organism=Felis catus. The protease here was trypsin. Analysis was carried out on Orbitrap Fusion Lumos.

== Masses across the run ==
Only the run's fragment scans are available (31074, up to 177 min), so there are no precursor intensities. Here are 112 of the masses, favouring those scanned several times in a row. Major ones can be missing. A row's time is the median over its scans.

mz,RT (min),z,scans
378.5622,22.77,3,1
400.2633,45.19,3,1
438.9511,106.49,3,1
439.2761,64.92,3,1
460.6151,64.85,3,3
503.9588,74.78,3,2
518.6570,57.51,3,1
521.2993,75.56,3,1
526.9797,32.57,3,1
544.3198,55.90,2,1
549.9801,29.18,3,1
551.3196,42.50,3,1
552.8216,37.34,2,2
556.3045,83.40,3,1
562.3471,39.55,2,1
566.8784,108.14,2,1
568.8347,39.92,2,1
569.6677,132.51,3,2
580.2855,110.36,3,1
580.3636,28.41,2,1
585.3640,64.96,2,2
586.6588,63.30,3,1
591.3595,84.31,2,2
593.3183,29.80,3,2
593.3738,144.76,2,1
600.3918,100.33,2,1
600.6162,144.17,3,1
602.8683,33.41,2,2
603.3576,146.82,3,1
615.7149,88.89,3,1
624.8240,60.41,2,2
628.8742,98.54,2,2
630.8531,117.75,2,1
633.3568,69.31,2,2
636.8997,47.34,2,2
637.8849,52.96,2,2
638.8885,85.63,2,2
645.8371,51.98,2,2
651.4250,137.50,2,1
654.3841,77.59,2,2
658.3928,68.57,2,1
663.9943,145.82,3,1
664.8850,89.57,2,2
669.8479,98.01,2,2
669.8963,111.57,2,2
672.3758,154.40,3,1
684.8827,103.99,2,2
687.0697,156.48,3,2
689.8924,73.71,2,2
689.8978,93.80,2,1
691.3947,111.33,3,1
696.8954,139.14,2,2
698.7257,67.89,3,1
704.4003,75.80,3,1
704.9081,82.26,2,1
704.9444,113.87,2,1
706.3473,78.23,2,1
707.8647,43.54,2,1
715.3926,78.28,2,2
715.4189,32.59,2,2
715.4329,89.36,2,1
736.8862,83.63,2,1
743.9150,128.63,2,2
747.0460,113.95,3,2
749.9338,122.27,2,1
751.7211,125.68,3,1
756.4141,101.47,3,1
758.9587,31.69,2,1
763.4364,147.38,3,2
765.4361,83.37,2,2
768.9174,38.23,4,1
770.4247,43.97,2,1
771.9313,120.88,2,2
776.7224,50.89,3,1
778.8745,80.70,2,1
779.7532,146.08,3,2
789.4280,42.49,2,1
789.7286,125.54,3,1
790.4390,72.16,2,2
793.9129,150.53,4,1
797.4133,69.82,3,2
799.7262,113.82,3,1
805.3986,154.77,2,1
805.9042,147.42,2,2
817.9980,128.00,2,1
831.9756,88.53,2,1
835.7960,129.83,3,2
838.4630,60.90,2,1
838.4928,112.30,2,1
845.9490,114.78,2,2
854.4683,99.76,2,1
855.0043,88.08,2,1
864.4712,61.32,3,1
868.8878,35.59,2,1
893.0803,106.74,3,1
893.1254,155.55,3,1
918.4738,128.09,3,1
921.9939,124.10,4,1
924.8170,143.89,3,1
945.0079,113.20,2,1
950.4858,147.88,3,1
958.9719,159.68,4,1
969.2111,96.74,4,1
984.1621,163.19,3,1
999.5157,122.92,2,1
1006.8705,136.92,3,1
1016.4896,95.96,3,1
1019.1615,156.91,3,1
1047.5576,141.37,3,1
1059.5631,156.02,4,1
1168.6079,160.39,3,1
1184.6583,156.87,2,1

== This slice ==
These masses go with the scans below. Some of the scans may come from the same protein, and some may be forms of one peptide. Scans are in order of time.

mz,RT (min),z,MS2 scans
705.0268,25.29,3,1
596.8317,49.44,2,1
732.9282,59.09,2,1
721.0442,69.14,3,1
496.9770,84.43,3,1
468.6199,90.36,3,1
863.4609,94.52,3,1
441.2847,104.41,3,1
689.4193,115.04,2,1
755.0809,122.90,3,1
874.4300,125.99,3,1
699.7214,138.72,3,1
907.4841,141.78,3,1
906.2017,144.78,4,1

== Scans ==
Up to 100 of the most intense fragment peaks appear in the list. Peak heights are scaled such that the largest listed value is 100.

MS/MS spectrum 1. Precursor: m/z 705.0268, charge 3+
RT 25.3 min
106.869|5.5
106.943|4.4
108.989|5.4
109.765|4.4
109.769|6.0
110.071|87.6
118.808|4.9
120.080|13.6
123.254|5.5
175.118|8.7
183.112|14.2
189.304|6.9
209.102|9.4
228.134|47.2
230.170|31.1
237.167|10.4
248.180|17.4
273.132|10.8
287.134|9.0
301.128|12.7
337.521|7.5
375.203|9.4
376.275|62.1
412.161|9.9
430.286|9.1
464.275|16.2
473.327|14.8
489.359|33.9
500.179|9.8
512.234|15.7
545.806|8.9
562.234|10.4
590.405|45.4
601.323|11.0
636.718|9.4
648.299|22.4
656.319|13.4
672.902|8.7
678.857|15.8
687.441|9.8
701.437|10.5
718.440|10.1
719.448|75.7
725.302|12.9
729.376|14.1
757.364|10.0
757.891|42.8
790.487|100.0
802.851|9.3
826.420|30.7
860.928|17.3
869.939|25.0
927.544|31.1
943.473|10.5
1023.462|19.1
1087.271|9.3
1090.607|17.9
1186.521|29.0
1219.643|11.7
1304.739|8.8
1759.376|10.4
Ranked matches:
1. LNFSHGTHEYHAETIK[TMT6plex] - 99%
What each peak is: 110.07 -> imm. H; 120.08 -> imm. F; 209.10 -> internal HA; 228.13 -> b2; 230.17 -> tag ion; 273.13 -> internal YH-CO; 301.13 -> internal YH; 375.20 -> b3; 376.28 -> y1; 464.28 -> y6^2+; 489.36 -> y2; 512.23 -> b9^2+; 545.81 -> y7^2+; 590.41 -> y3; 601.32 -> y8-H2O^2+; 656.32 -> b6; 678.86 -> y9^2+; 701.44 -> y4-H2O; 719.45 -> y4; 729.38 -> y10^2+; 757.36 -> b7; 757.89 -> y11^2+; 790.49 -> y5; 826.42 -> y12^2+; 860.93 -> y13-H2O^2+; 869.94 -> y13^2+; 927.54 -> y6; 943.47 -> y14^2+; 1023.46 -> b9; 1090.61 -> y7; 1186.52 -> b10; 1219.64 -> y8

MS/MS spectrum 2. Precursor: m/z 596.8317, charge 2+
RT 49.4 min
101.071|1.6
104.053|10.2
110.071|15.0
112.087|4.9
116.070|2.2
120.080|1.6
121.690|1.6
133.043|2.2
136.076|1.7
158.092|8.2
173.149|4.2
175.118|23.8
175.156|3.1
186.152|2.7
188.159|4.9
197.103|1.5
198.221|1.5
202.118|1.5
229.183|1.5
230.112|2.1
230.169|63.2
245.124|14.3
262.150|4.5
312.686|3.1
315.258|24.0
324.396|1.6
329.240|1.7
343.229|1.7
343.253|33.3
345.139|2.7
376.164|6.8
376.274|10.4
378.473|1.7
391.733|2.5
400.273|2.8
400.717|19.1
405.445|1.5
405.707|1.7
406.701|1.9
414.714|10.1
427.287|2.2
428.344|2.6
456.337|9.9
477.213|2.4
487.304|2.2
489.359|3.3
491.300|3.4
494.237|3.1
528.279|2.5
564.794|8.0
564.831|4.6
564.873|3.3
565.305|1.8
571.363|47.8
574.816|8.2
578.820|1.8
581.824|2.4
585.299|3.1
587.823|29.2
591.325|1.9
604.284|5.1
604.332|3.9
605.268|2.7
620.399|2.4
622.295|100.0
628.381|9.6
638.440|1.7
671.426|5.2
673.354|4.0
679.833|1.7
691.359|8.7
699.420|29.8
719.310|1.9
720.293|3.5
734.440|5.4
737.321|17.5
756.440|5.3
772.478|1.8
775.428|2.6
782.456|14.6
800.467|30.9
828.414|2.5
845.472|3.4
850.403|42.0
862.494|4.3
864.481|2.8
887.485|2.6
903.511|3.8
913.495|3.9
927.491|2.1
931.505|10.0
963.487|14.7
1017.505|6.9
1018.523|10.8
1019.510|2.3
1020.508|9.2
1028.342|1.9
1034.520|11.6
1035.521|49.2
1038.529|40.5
Ranked matches:
1. [TMT6plex]-IIDGATMSR - 99%
What each peak is: 104.05 -> imm. M; 112.09 -> imm. R-NH3; 158.09 -> y1-NH3; 175.12 -> y1; 230.11 -> internal GAT; 230.17 -> tag ion; 245.12 -> y2-NH3; 262.15 -> y2; 315.26 -> a1; 343.25 -> b1; 345.14 -> internal DGAT; 376.16 -> y3-NH3; 428.34 -> a2; 456.34 -> b2; 477.21 -> y4-NH3; 494.24 -> y4; 571.36 -> b3; 587.82 -> precursor-H2O^2+; 604.28 -> y6-H2O; 605.27 -> y6-NH3; 622.30 -> y6; 628.38 -> b4; 671.43 -> a5; 699.42 -> b5; 719.31 -> y7-H2O; 720.29 -> y7-NH3; 737.32 -> y7; 772.48 -> a6; 782.46 -> b6-H2O; 800.47 -> b6; 850.40 -> y8; 903.51 -> a7; 913.50 -> b7-H2O; 931.51 -> b7

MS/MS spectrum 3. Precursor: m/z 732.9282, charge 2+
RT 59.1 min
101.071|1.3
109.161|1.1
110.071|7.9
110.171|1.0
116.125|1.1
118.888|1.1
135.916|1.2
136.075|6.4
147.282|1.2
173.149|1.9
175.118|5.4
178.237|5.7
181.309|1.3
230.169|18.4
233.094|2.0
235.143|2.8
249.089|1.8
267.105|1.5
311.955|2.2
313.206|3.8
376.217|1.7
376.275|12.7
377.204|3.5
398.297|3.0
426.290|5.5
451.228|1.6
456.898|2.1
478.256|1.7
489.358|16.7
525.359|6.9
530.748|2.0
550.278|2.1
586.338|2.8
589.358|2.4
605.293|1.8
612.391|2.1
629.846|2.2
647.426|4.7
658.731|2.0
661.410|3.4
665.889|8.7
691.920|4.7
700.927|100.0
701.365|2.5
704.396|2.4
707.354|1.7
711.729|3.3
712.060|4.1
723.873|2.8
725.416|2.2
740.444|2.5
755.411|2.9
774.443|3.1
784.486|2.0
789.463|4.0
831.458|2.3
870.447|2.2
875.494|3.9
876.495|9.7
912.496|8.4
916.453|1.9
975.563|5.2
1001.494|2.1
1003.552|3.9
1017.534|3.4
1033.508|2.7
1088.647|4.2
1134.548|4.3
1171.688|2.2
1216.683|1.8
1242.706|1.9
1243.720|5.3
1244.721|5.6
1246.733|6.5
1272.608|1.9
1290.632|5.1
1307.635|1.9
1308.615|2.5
Ranked matches:
1. [TMT6plex]-M[Oxidation]LVSGAGDIK[TMT6plex] - 99%
What each peak is: 230.17 -> tag ion; 376.28 -> y1; 377.20 -> b1; 426.29 -> b2-CH4SO; 489.36 -> y2; 525.36 -> b3-CH4SO; 589.36 -> b3; 612.39 -> b4-CH4SO; 661.41 -> y4; 700.93 -> precursor-CH4SO^2+; 740.44 -> b6-CH4SO; 789.46 -> y6; 876.50 -> y7; 912.50 -> b8-CH4SO; 975.56 -> y8; 1088.65 -> y9

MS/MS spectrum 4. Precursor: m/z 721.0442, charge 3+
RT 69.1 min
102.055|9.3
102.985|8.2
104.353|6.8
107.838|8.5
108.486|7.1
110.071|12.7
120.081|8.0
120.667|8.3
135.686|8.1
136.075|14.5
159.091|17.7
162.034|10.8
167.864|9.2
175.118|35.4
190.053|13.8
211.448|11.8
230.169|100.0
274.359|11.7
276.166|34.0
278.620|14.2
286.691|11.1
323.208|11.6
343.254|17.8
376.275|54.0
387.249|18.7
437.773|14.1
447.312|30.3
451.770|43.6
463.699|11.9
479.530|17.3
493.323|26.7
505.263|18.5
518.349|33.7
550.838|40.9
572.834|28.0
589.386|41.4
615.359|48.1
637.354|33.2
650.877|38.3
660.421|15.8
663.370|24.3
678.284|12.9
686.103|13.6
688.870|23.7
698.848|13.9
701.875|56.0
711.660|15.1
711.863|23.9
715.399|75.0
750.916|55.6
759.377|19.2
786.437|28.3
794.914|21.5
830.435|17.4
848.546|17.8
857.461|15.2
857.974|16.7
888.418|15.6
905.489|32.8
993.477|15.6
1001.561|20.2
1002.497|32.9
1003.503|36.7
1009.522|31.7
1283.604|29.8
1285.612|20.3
Ranked matches:
1. [TMT6plex]-K[TMT6plex]GEELEEEWAPTER - 99%
What each peak is: 102.06 -> imm. E; 159.09 -> imm. W; 175.12 -> y1; 230.17 -> tag ion; 387.25 -> b3^2+; 451.77 -> b4^2+; 572.83 -> b6^2+; 637.35 -> b7^2+; 701.88 -> b8^2+; 759.38 -> y6; 794.91 -> b9^2+; 830.44 -> b10^2+; 888.42 -> y7

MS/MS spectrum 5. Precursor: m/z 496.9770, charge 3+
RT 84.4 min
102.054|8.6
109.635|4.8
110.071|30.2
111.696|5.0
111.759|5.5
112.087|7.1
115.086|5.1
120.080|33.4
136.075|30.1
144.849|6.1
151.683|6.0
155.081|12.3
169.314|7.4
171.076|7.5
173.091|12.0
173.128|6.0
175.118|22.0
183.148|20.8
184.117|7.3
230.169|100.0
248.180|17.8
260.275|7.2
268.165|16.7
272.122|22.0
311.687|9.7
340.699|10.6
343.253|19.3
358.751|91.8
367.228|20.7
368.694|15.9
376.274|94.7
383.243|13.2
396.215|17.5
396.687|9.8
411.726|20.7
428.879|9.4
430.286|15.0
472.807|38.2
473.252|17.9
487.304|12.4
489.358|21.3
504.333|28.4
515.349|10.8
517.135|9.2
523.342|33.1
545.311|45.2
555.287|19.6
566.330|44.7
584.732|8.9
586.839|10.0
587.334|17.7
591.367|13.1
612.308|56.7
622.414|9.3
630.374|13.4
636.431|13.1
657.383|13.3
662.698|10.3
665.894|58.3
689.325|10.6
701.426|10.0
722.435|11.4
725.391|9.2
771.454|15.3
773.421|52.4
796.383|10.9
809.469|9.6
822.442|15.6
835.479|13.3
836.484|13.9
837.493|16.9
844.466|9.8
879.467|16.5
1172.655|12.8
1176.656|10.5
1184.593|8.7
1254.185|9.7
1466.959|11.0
Ranked matches:
1. [TMT6plex]-LSDLDALRK[TMT6plex] - 75%
What each peak is: 112.09 -> imm. R-NH3; 230.17 -> tag ion; 343.25 -> b1; 358.75 -> y4^2+; 376.27 -> y1; 430.29 -> b2; 472.81 -> y6^2+; 515.35 -> y2-NH3; 545.31 -> b3; 773.42 -> b5; 844.47 -> b6

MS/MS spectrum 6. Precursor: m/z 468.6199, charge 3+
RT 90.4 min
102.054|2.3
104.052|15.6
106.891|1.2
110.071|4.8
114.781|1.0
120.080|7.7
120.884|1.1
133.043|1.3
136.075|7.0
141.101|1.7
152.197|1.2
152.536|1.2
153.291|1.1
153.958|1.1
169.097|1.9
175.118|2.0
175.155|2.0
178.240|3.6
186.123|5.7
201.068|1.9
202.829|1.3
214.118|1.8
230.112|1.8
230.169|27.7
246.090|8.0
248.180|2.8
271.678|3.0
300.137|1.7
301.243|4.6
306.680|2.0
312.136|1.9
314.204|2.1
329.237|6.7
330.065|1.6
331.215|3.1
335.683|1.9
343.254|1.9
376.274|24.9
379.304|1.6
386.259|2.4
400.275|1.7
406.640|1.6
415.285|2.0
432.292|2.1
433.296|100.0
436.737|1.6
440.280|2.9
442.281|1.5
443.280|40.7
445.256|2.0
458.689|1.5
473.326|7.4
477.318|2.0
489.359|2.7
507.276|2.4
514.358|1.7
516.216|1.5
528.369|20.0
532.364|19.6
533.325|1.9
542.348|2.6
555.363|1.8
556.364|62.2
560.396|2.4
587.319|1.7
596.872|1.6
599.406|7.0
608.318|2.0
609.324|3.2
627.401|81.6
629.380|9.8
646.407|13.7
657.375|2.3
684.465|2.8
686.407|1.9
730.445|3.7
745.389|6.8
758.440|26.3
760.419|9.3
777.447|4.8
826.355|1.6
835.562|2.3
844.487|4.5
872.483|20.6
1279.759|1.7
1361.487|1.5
Ranked matches:
1. [TMT6plex]-VNLAMNVGK[TMT6plex] - 99%
What each peak is: 104.05 -> imm. M; 186.12 -> internal NV-CO; 214.12 -> internal NV; 230.17 -> tag ion; 246.09 -> internal MN; 301.24 -> a1; 329.24 -> b1; 376.27 -> y1; 415.29 -> a2; 433.30 -> y2; 443.28 -> b2; 528.37 -> a3; 532.36 -> y3; 556.36 -> b3; 599.41 -> a4; 627.40 -> b4; 629.38 -> y4-NH3; 646.41 -> y4; 730.45 -> a5; 758.44 -> b5; 760.42 -> y5-NH3; 777.45 -> y5; 844.49 -> a6; 872.48 -> b6

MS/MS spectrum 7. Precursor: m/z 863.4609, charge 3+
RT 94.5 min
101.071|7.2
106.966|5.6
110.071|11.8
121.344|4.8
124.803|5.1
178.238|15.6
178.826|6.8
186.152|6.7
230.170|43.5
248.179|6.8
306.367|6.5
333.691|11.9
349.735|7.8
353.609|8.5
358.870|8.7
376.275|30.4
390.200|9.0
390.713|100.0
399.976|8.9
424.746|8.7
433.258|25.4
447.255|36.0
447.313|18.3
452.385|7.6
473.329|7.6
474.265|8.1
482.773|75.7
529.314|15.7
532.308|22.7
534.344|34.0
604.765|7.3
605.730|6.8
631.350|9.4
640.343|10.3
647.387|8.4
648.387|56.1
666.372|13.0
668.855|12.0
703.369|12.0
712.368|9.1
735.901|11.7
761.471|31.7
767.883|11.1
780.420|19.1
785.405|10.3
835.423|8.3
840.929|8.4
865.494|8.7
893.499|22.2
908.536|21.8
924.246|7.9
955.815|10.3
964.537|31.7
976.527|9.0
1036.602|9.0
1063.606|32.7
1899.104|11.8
Ranked matches:
1. [TMT6plex]-LGEHNIAVSEGSEQFINSAK[TMT6plex] - 99%
What each peak is: 101.07 -> imm. Q; 110.07 -> imm. H; 230.17 -> tag ion; 333.69 -> b4^2+; 376.28 -> y1; 390.71 -> b5^2+; 447.26 -> b6^2+; 447.31 -> y2; 474.27 -> b7-NH3^2+; 482.77 -> b7^2+; 529.31 -> b3; 532.31 -> b8^2+; 534.34 -> y3; 640.34 -> b10^2+; 648.39 -> y4; 666.37 -> b4; 668.86 -> b11^2+; 703.37 -> b12-H2O^2+; 712.37 -> b12^2+; 761.47 -> y5; 767.88 -> b13-H2O^2+; 780.42 -> b5; 840.93 -> b14^2+; 893.50 -> b6; 908.54 -> y6; 964.54 -> b7; 1036.60 -> y7; 1063.61 -> b8

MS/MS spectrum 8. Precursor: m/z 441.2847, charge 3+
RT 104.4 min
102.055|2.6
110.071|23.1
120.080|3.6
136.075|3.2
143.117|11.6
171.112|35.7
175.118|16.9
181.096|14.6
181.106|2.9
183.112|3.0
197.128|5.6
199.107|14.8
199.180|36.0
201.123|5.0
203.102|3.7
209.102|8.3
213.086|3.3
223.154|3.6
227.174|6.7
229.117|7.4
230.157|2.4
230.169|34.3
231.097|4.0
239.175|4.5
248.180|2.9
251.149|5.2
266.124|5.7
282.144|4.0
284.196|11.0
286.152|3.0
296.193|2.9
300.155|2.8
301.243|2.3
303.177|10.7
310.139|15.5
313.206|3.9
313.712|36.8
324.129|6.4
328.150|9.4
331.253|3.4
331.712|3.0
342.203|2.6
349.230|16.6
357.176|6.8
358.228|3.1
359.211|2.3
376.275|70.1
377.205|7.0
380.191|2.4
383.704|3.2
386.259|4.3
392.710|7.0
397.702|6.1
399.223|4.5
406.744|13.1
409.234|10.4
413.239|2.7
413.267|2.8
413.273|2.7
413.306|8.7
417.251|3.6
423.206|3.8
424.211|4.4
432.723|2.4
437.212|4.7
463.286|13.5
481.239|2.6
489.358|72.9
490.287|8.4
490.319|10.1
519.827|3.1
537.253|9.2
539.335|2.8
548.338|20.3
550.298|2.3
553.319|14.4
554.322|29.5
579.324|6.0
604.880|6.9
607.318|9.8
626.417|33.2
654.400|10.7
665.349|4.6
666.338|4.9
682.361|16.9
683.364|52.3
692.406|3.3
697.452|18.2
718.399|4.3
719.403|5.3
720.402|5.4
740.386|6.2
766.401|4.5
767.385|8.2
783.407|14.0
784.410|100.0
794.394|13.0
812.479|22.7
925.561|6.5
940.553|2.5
Ranked matches:
1. ILGLLDAHLK[TMT6plex] - 99%
What each peak is: 110.07 -> imm. H; 199.18 -> a2; 227.17 -> b2; 230.17 -> tag ion; 284.20 -> b3; 300.16 -> internal LDA; 313.71 -> y3^2+; 324.13 -> internal DAH; 342.20 -> internal LLD; 349.23 -> y4^2+; 376.28 -> y1; 399.22 -> internal GLLD; 406.74 -> y5^2+; 413.24 -> internal LLDA; 437.21 -> internal LDAH; 463.29 -> y6^2+; 489.36 -> y2; 519.83 -> y7^2+; 539.34 -> y8-H2O^2+; 548.34 -> y8^2+; 604.88 -> y9^2+; 626.42 -> y3; 697.45 -> y4; 812.48 -> y5; 925.56 -> y6

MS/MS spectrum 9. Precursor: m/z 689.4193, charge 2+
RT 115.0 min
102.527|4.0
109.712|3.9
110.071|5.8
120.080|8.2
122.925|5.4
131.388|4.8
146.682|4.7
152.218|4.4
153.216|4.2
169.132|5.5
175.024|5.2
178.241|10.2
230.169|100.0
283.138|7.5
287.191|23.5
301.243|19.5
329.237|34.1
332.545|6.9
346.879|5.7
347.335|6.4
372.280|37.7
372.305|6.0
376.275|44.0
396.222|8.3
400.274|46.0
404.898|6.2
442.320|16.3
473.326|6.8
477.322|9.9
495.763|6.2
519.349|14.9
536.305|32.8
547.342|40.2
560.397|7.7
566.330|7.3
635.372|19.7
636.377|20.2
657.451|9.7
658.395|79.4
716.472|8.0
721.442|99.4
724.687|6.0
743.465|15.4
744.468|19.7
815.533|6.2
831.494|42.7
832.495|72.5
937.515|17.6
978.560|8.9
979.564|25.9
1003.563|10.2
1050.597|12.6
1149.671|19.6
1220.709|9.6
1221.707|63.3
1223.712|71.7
Ranked matches:
1. [TMT6plex]-GIFPVVC[Carbamidomethyl]K[TMT6plex] - 99%
What each peak is: 120.08 -> imm. F; 230.17 -> tag ion; 287.19 -> b1; 372.28 -> a2; 376.28 -> y1; 400.27 -> b2; 519.35 -> a3; 536.31 -> y2; 547.34 -> b3; 635.37 -> y3; 743.47 -> b5; 831.49 -> y5; 978.56 -> y6
Probable co-eluting peptide: [TMT6plex]-VITDPFTK[TMT6plex], charge 2, m/z 689.92; its peaks: 442.32 -> b2; 477.32 -> y2; 658.40 -> b4; 721.44 -> y4; 937.52 -> y6; 1003.56 -> b7; 1050.60 -> y7

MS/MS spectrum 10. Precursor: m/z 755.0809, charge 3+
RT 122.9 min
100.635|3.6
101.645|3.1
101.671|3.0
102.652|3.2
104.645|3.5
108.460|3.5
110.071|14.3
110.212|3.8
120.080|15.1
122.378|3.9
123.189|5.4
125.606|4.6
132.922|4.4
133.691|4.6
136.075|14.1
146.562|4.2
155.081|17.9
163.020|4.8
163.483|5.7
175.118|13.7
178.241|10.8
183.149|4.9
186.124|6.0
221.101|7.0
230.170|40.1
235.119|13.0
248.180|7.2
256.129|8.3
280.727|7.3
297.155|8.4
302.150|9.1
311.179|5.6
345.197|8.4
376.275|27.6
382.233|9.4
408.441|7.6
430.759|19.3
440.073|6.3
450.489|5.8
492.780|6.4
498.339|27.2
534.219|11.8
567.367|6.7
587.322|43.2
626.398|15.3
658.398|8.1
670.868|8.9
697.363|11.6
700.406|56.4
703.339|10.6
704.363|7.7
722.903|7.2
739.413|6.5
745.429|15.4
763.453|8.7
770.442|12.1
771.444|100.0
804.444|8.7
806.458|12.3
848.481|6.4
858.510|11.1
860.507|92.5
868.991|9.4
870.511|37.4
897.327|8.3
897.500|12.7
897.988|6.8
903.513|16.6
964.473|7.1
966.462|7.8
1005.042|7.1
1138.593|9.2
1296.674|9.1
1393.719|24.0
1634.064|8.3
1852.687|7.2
Ranked matches:
1. [TMT6plex]-DLELAVPGTYDPHQPIIR - 99%
What each peak is: 110.07 -> imm. H; 136.08 -> imm. Y; 155.08 -> internal PG; 175.12 -> y1; 230.17 -> tag ion; 235.12 -> internal PH; 256.13 -> internal PGT; 345.20 -> b1; 382.23 -> y6^2+; 430.76 -> y7^2+; 498.34 -> y4; 534.22 -> internal PGTYD; 587.32 -> b3; 626.40 -> y5; 697.36 -> y12^2+; 700.41 -> b4; 763.45 -> y6; 771.44 -> b5; 860.51 -> y7; 870.51 -> b6; 1138.59 -> y9; 1296.67 -> y11; 1393.72 -> y12

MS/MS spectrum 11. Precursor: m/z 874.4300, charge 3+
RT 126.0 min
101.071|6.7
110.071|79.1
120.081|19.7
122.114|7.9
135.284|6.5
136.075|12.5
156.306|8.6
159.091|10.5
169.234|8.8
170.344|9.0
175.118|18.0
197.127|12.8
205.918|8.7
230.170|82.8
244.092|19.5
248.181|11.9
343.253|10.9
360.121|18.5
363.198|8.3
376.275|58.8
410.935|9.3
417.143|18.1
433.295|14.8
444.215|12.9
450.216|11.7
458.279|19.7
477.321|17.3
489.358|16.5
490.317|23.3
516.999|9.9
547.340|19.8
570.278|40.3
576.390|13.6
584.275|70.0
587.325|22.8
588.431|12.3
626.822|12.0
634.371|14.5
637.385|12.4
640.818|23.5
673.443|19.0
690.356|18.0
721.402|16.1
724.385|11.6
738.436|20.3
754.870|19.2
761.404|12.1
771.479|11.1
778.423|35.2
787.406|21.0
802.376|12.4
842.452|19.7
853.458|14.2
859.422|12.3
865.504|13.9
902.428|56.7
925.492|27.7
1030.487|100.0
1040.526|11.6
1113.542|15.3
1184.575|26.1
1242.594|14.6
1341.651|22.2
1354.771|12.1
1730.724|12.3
Ranked matches:
1. [TMT6plex]-LDEAEDQHLVEMEDTFNK[TMT6plex] - 99%
What each peak is: 101.07 -> imm. Q; 110.07 -> imm. H; 120.08 -> imm. F; 230.17 -> tag ion; 244.09 -> internal DQ; 343.25 -> b1; 376.28 -> y1; 458.28 -> b2; 490.32 -> y2; 584.28 -> b8^2+; 587.33 -> b3; 637.39 -> y3; 640.82 -> b9^2+; 690.36 -> b10^2+; 721.40 -> y4-NH3; 738.44 -> y4; 754.87 -> b11^2+; 787.41 -> b5; 853.46 -> y5; 902.43 -> b6; 1030.49 -> b7; 1113.54 -> y7; 1242.59 -> y8; 1341.65 -> y9

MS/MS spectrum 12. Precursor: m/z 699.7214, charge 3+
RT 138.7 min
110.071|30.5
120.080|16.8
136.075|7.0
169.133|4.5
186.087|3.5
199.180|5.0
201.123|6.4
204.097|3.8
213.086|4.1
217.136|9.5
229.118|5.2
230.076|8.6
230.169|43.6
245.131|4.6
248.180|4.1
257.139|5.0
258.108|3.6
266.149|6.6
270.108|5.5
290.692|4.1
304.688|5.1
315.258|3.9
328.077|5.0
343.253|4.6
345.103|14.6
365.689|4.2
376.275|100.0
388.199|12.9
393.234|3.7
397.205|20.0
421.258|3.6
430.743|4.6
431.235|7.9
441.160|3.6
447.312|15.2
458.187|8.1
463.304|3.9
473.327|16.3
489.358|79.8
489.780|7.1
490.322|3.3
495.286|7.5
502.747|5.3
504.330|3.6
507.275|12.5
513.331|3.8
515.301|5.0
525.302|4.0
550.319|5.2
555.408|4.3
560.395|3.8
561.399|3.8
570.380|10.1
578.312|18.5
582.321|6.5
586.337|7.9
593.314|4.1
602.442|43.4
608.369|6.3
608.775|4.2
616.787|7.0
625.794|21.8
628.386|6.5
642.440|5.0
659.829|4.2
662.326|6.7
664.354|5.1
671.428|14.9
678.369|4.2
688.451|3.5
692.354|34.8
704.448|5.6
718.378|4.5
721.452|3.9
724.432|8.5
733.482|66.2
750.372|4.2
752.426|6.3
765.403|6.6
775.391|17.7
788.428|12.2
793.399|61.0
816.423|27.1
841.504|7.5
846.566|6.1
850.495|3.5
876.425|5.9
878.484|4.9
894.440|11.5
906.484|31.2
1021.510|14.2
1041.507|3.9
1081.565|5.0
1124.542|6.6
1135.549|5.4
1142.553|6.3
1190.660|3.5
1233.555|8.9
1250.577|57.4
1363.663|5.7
Ranked matches:
1. [TMT6plex]-YNANTIDNDIMLIK[TMT6plex] at M+1 - 99%
What each peak is: 136.08 -> imm. Y; 186.09 -> internal NA; 201.12 -> internal ID-CO; 217.14 -> internal IM-CO; 229.12 -> internal ID; 230.08 -> internal DN; 230.17 -> tag ion; 245.13 -> internal IM; 345.10 -> internal DND; 376.28 -> y1; 393.23 -> b1; 458.19 -> internal IDND; 489.36 -> y2; 507.28 -> b2; 550.32 -> a3; 578.31 -> b3; 602.44 -> y3; 664.35 -> a4; 692.35 -> b4; 733.48 -> y4; 765.40 -> a5; 775.39 -> b5-H2O; 793.40 -> b5; 846.57 -> y5; 878.48 -> a6; 906.48 -> b6; 1021.51 -> b7; 1135.55 -> b8; 1190.66 -> y8; 1233.56 -> b9-NH3; 1250.58 -> b9; 1363.66 -> b10

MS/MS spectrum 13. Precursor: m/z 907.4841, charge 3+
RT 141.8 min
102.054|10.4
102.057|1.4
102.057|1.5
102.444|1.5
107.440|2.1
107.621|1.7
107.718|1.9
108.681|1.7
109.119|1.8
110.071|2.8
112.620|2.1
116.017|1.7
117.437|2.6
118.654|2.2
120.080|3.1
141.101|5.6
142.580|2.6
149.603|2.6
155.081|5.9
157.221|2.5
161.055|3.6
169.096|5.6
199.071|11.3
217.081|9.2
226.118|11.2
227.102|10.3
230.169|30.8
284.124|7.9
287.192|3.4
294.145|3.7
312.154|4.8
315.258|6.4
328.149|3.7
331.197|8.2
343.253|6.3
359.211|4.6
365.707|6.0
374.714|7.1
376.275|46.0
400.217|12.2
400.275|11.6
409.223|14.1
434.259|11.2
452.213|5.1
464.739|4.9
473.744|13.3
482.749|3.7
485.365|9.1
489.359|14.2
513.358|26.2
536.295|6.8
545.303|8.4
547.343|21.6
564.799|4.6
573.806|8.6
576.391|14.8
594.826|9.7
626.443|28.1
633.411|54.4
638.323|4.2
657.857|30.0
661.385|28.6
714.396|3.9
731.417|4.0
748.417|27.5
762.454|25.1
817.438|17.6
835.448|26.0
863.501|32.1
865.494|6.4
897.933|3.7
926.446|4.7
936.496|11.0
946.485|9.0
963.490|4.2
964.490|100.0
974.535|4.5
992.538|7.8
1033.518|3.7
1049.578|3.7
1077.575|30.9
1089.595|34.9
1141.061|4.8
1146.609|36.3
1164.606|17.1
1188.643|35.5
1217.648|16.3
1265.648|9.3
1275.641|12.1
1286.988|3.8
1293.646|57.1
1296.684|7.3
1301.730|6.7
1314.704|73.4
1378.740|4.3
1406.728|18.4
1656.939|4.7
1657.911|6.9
Ranked matches:
1. [TMT6plex]-GFLNSSELSELPAGPETEGSLK[TMT6plex] - 99%
What each peak is: 102.05 -> imm. E; 120.08 -> imm. F; 141.10 -> internal PA-CO; 155.08 -> internal GP; 169.10 -> internal PA; 199.07 -> internal SE-H2O; 217.08 -> internal SE; 226.12 -> internal PAG; 227.10 -> internal PE; 230.17 -> tag ion; 284.12 -> internal GPE; 287.19 -> b1; 328.15 -> internal PET; 376.28 -> y1; 434.26 -> b2; 452.21 -> internal PAGPE; 489.36 -> y2; 536.30 -> y8-H2O^2+; 545.30 -> y8^2+; 547.34 -> b3; 576.39 -> y3; 633.41 -> y4; 657.86 -> y11^2+; 661.39 -> b4; 714.40 -> y12^2+; 748.42 -> b5; 762.45 -> y5; 817.44 -> b6-H2O; 835.45 -> b6; 863.50 -> y6; 936.50 -> a7; 946.49 -> b7-H2O; 964.49 -> b7; 974.54 -> y7-H2O; 992.54 -> y7; 1049.58 -> a8; 1077.58 -> b8; 1089.60 -> y8; 1146.61 -> y9; 1164.61 -> b9; 1217.65 -> y10; 1265.65 -> a10; 1275.64 -> b10-H2O; 1293.65 -> b10; 1296.68 -> y11-H2O; 1314.70 -> y11; 1378.74 -> a11; 1406.73 -> b11

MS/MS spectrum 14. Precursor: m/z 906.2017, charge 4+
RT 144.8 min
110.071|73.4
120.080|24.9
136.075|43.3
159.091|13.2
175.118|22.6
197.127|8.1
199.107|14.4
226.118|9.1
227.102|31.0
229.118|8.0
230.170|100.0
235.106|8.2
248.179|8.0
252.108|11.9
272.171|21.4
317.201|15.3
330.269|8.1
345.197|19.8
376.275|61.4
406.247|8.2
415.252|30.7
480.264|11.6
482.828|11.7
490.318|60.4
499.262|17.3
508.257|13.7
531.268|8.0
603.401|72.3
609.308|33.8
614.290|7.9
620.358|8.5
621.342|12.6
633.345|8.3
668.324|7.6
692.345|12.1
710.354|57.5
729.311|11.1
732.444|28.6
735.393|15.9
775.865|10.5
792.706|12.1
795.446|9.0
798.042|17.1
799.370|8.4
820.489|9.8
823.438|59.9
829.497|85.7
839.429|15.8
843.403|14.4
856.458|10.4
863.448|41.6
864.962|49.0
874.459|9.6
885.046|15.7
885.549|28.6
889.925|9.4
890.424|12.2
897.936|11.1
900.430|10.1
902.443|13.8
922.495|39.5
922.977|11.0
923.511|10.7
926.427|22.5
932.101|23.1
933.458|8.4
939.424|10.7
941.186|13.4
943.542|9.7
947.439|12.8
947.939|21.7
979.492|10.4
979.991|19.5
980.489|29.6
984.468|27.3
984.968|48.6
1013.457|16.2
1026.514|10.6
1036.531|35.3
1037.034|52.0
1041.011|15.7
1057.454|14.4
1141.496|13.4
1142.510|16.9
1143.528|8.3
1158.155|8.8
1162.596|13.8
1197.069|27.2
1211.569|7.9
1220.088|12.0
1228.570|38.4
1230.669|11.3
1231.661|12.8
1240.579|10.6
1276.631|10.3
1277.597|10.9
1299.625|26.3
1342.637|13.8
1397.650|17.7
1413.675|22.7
Ranked matches:
1. [TMT6plex]-SYETLVDFDNHLDDIRNDWTNPEINK[TMT6plex] - 99%
What each peak is: 110.07 -> imm. H; 120.08 -> imm. F; 136.08 -> imm. Y; 159.09 -> imm. W; 199.11 -> internal PE-CO; 227.10 -> internal PE; 229.12 -> internal LD; 230.17 -> tag ion; 252.11 -> internal NH; 317.20 -> b1; 376.28 -> y1; 406.25 -> y5-H2O^2+; 415.25 -> y5^2+; 480.26 -> b2; 490.32 -> y2; 499.26 -> internal DIRN; 603.40 -> y3; 609.31 -> b3; 692.35 -> b4-H2O; 710.35 -> b4; 732.44 -> y4; 775.87 -> b11^2+; 795.45 -> a5; 798.04 -> b18^3+; 823.44 -> b5; 829.50 -> y5; 856.46 -> y12-NH3^2+; 864.96 -> y12^2+; 889.93 -> b13^2+; 890.42 -> b13^2+ isotope; 943.54 -> y6; 947.44 -> b14^2+; 947.94 -> b14^2+ isotope; 979.99 -> y14^2+; 980.49 -> y14^2+ isotope; 1036.53 -> y15^2+; 1037.03 -> y15^2+ isotope; 1230.67 -> y8; 1231.66 -> y8 isotope; 1299.63 -> b9; 1413.68 -> b10

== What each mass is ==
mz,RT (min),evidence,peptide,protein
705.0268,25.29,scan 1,LNFSHGTHEYHAETIK[TMT6plex],PKM
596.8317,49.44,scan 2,[TMT6plex]-IIDGATMSR,DBT
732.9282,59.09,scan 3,[TMT6plex]-M[Oxidation]LVSGAGDIK[TMT6plex],CCT6A
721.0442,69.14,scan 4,[TMT6plex]-K[TMT6plex]GEELEEEWAPTER,AEBP1
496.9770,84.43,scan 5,[TMT6plex]-LSDLDALRK[TMT6plex] (uncertain),"CLIP1, if the peptide is right"
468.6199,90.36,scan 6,[TMT6plex]-VNLAMNVGK[TMT6plex],PKM
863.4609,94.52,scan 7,[TMT6plex]-LGEHNIAVSEGSEQFINSAK[TMT6plex],trypsin (A0ABI7Z157)
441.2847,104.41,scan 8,ILGLLDAHLK[TMT6plex],Elongation factor 1-gamma (A0ABI8ARM0)
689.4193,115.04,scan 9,[TMT6plex]-GIFPVVC[Carbamidomethyl]K[TMT6plex],PKM
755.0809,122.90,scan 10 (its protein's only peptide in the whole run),[TMT6plex]-DLELAVPGTYDPHQPIIR,MTOR (rests on one peptide)
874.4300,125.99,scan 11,[TMT6plex]-LDEAEDQHLVEMEDTFNK[TMT6plex],CLIP1
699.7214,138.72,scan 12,[TMT6plex]-YNANTIDNDIMLIK[TMT6plex] at M+1,trypsin (A0ABI7Z157)
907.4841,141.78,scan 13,[TMT6plex]-GFLNSSELSELPAGPETEGSLK[TMT6plex],TSFM
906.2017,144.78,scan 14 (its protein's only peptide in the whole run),[TMT6plex]-SYETLVDFDNHLDDIRNDWTNPEINK[TMT6plex],EMC8 (rests on one peptide)

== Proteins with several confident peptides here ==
- Scans 1, 6 and 9: 3 peptides of Pyruvate kinase PKM (PKM, P11979). These scans cover residues 74-89, 468-475 and 490-498 of its 531 residues.
- Scans 7 and 12: 2 peptides of trypsin (LOC101085453, A0ABI7Z157). These scans cover residues 73-92 and 99-112 of its 246 residues.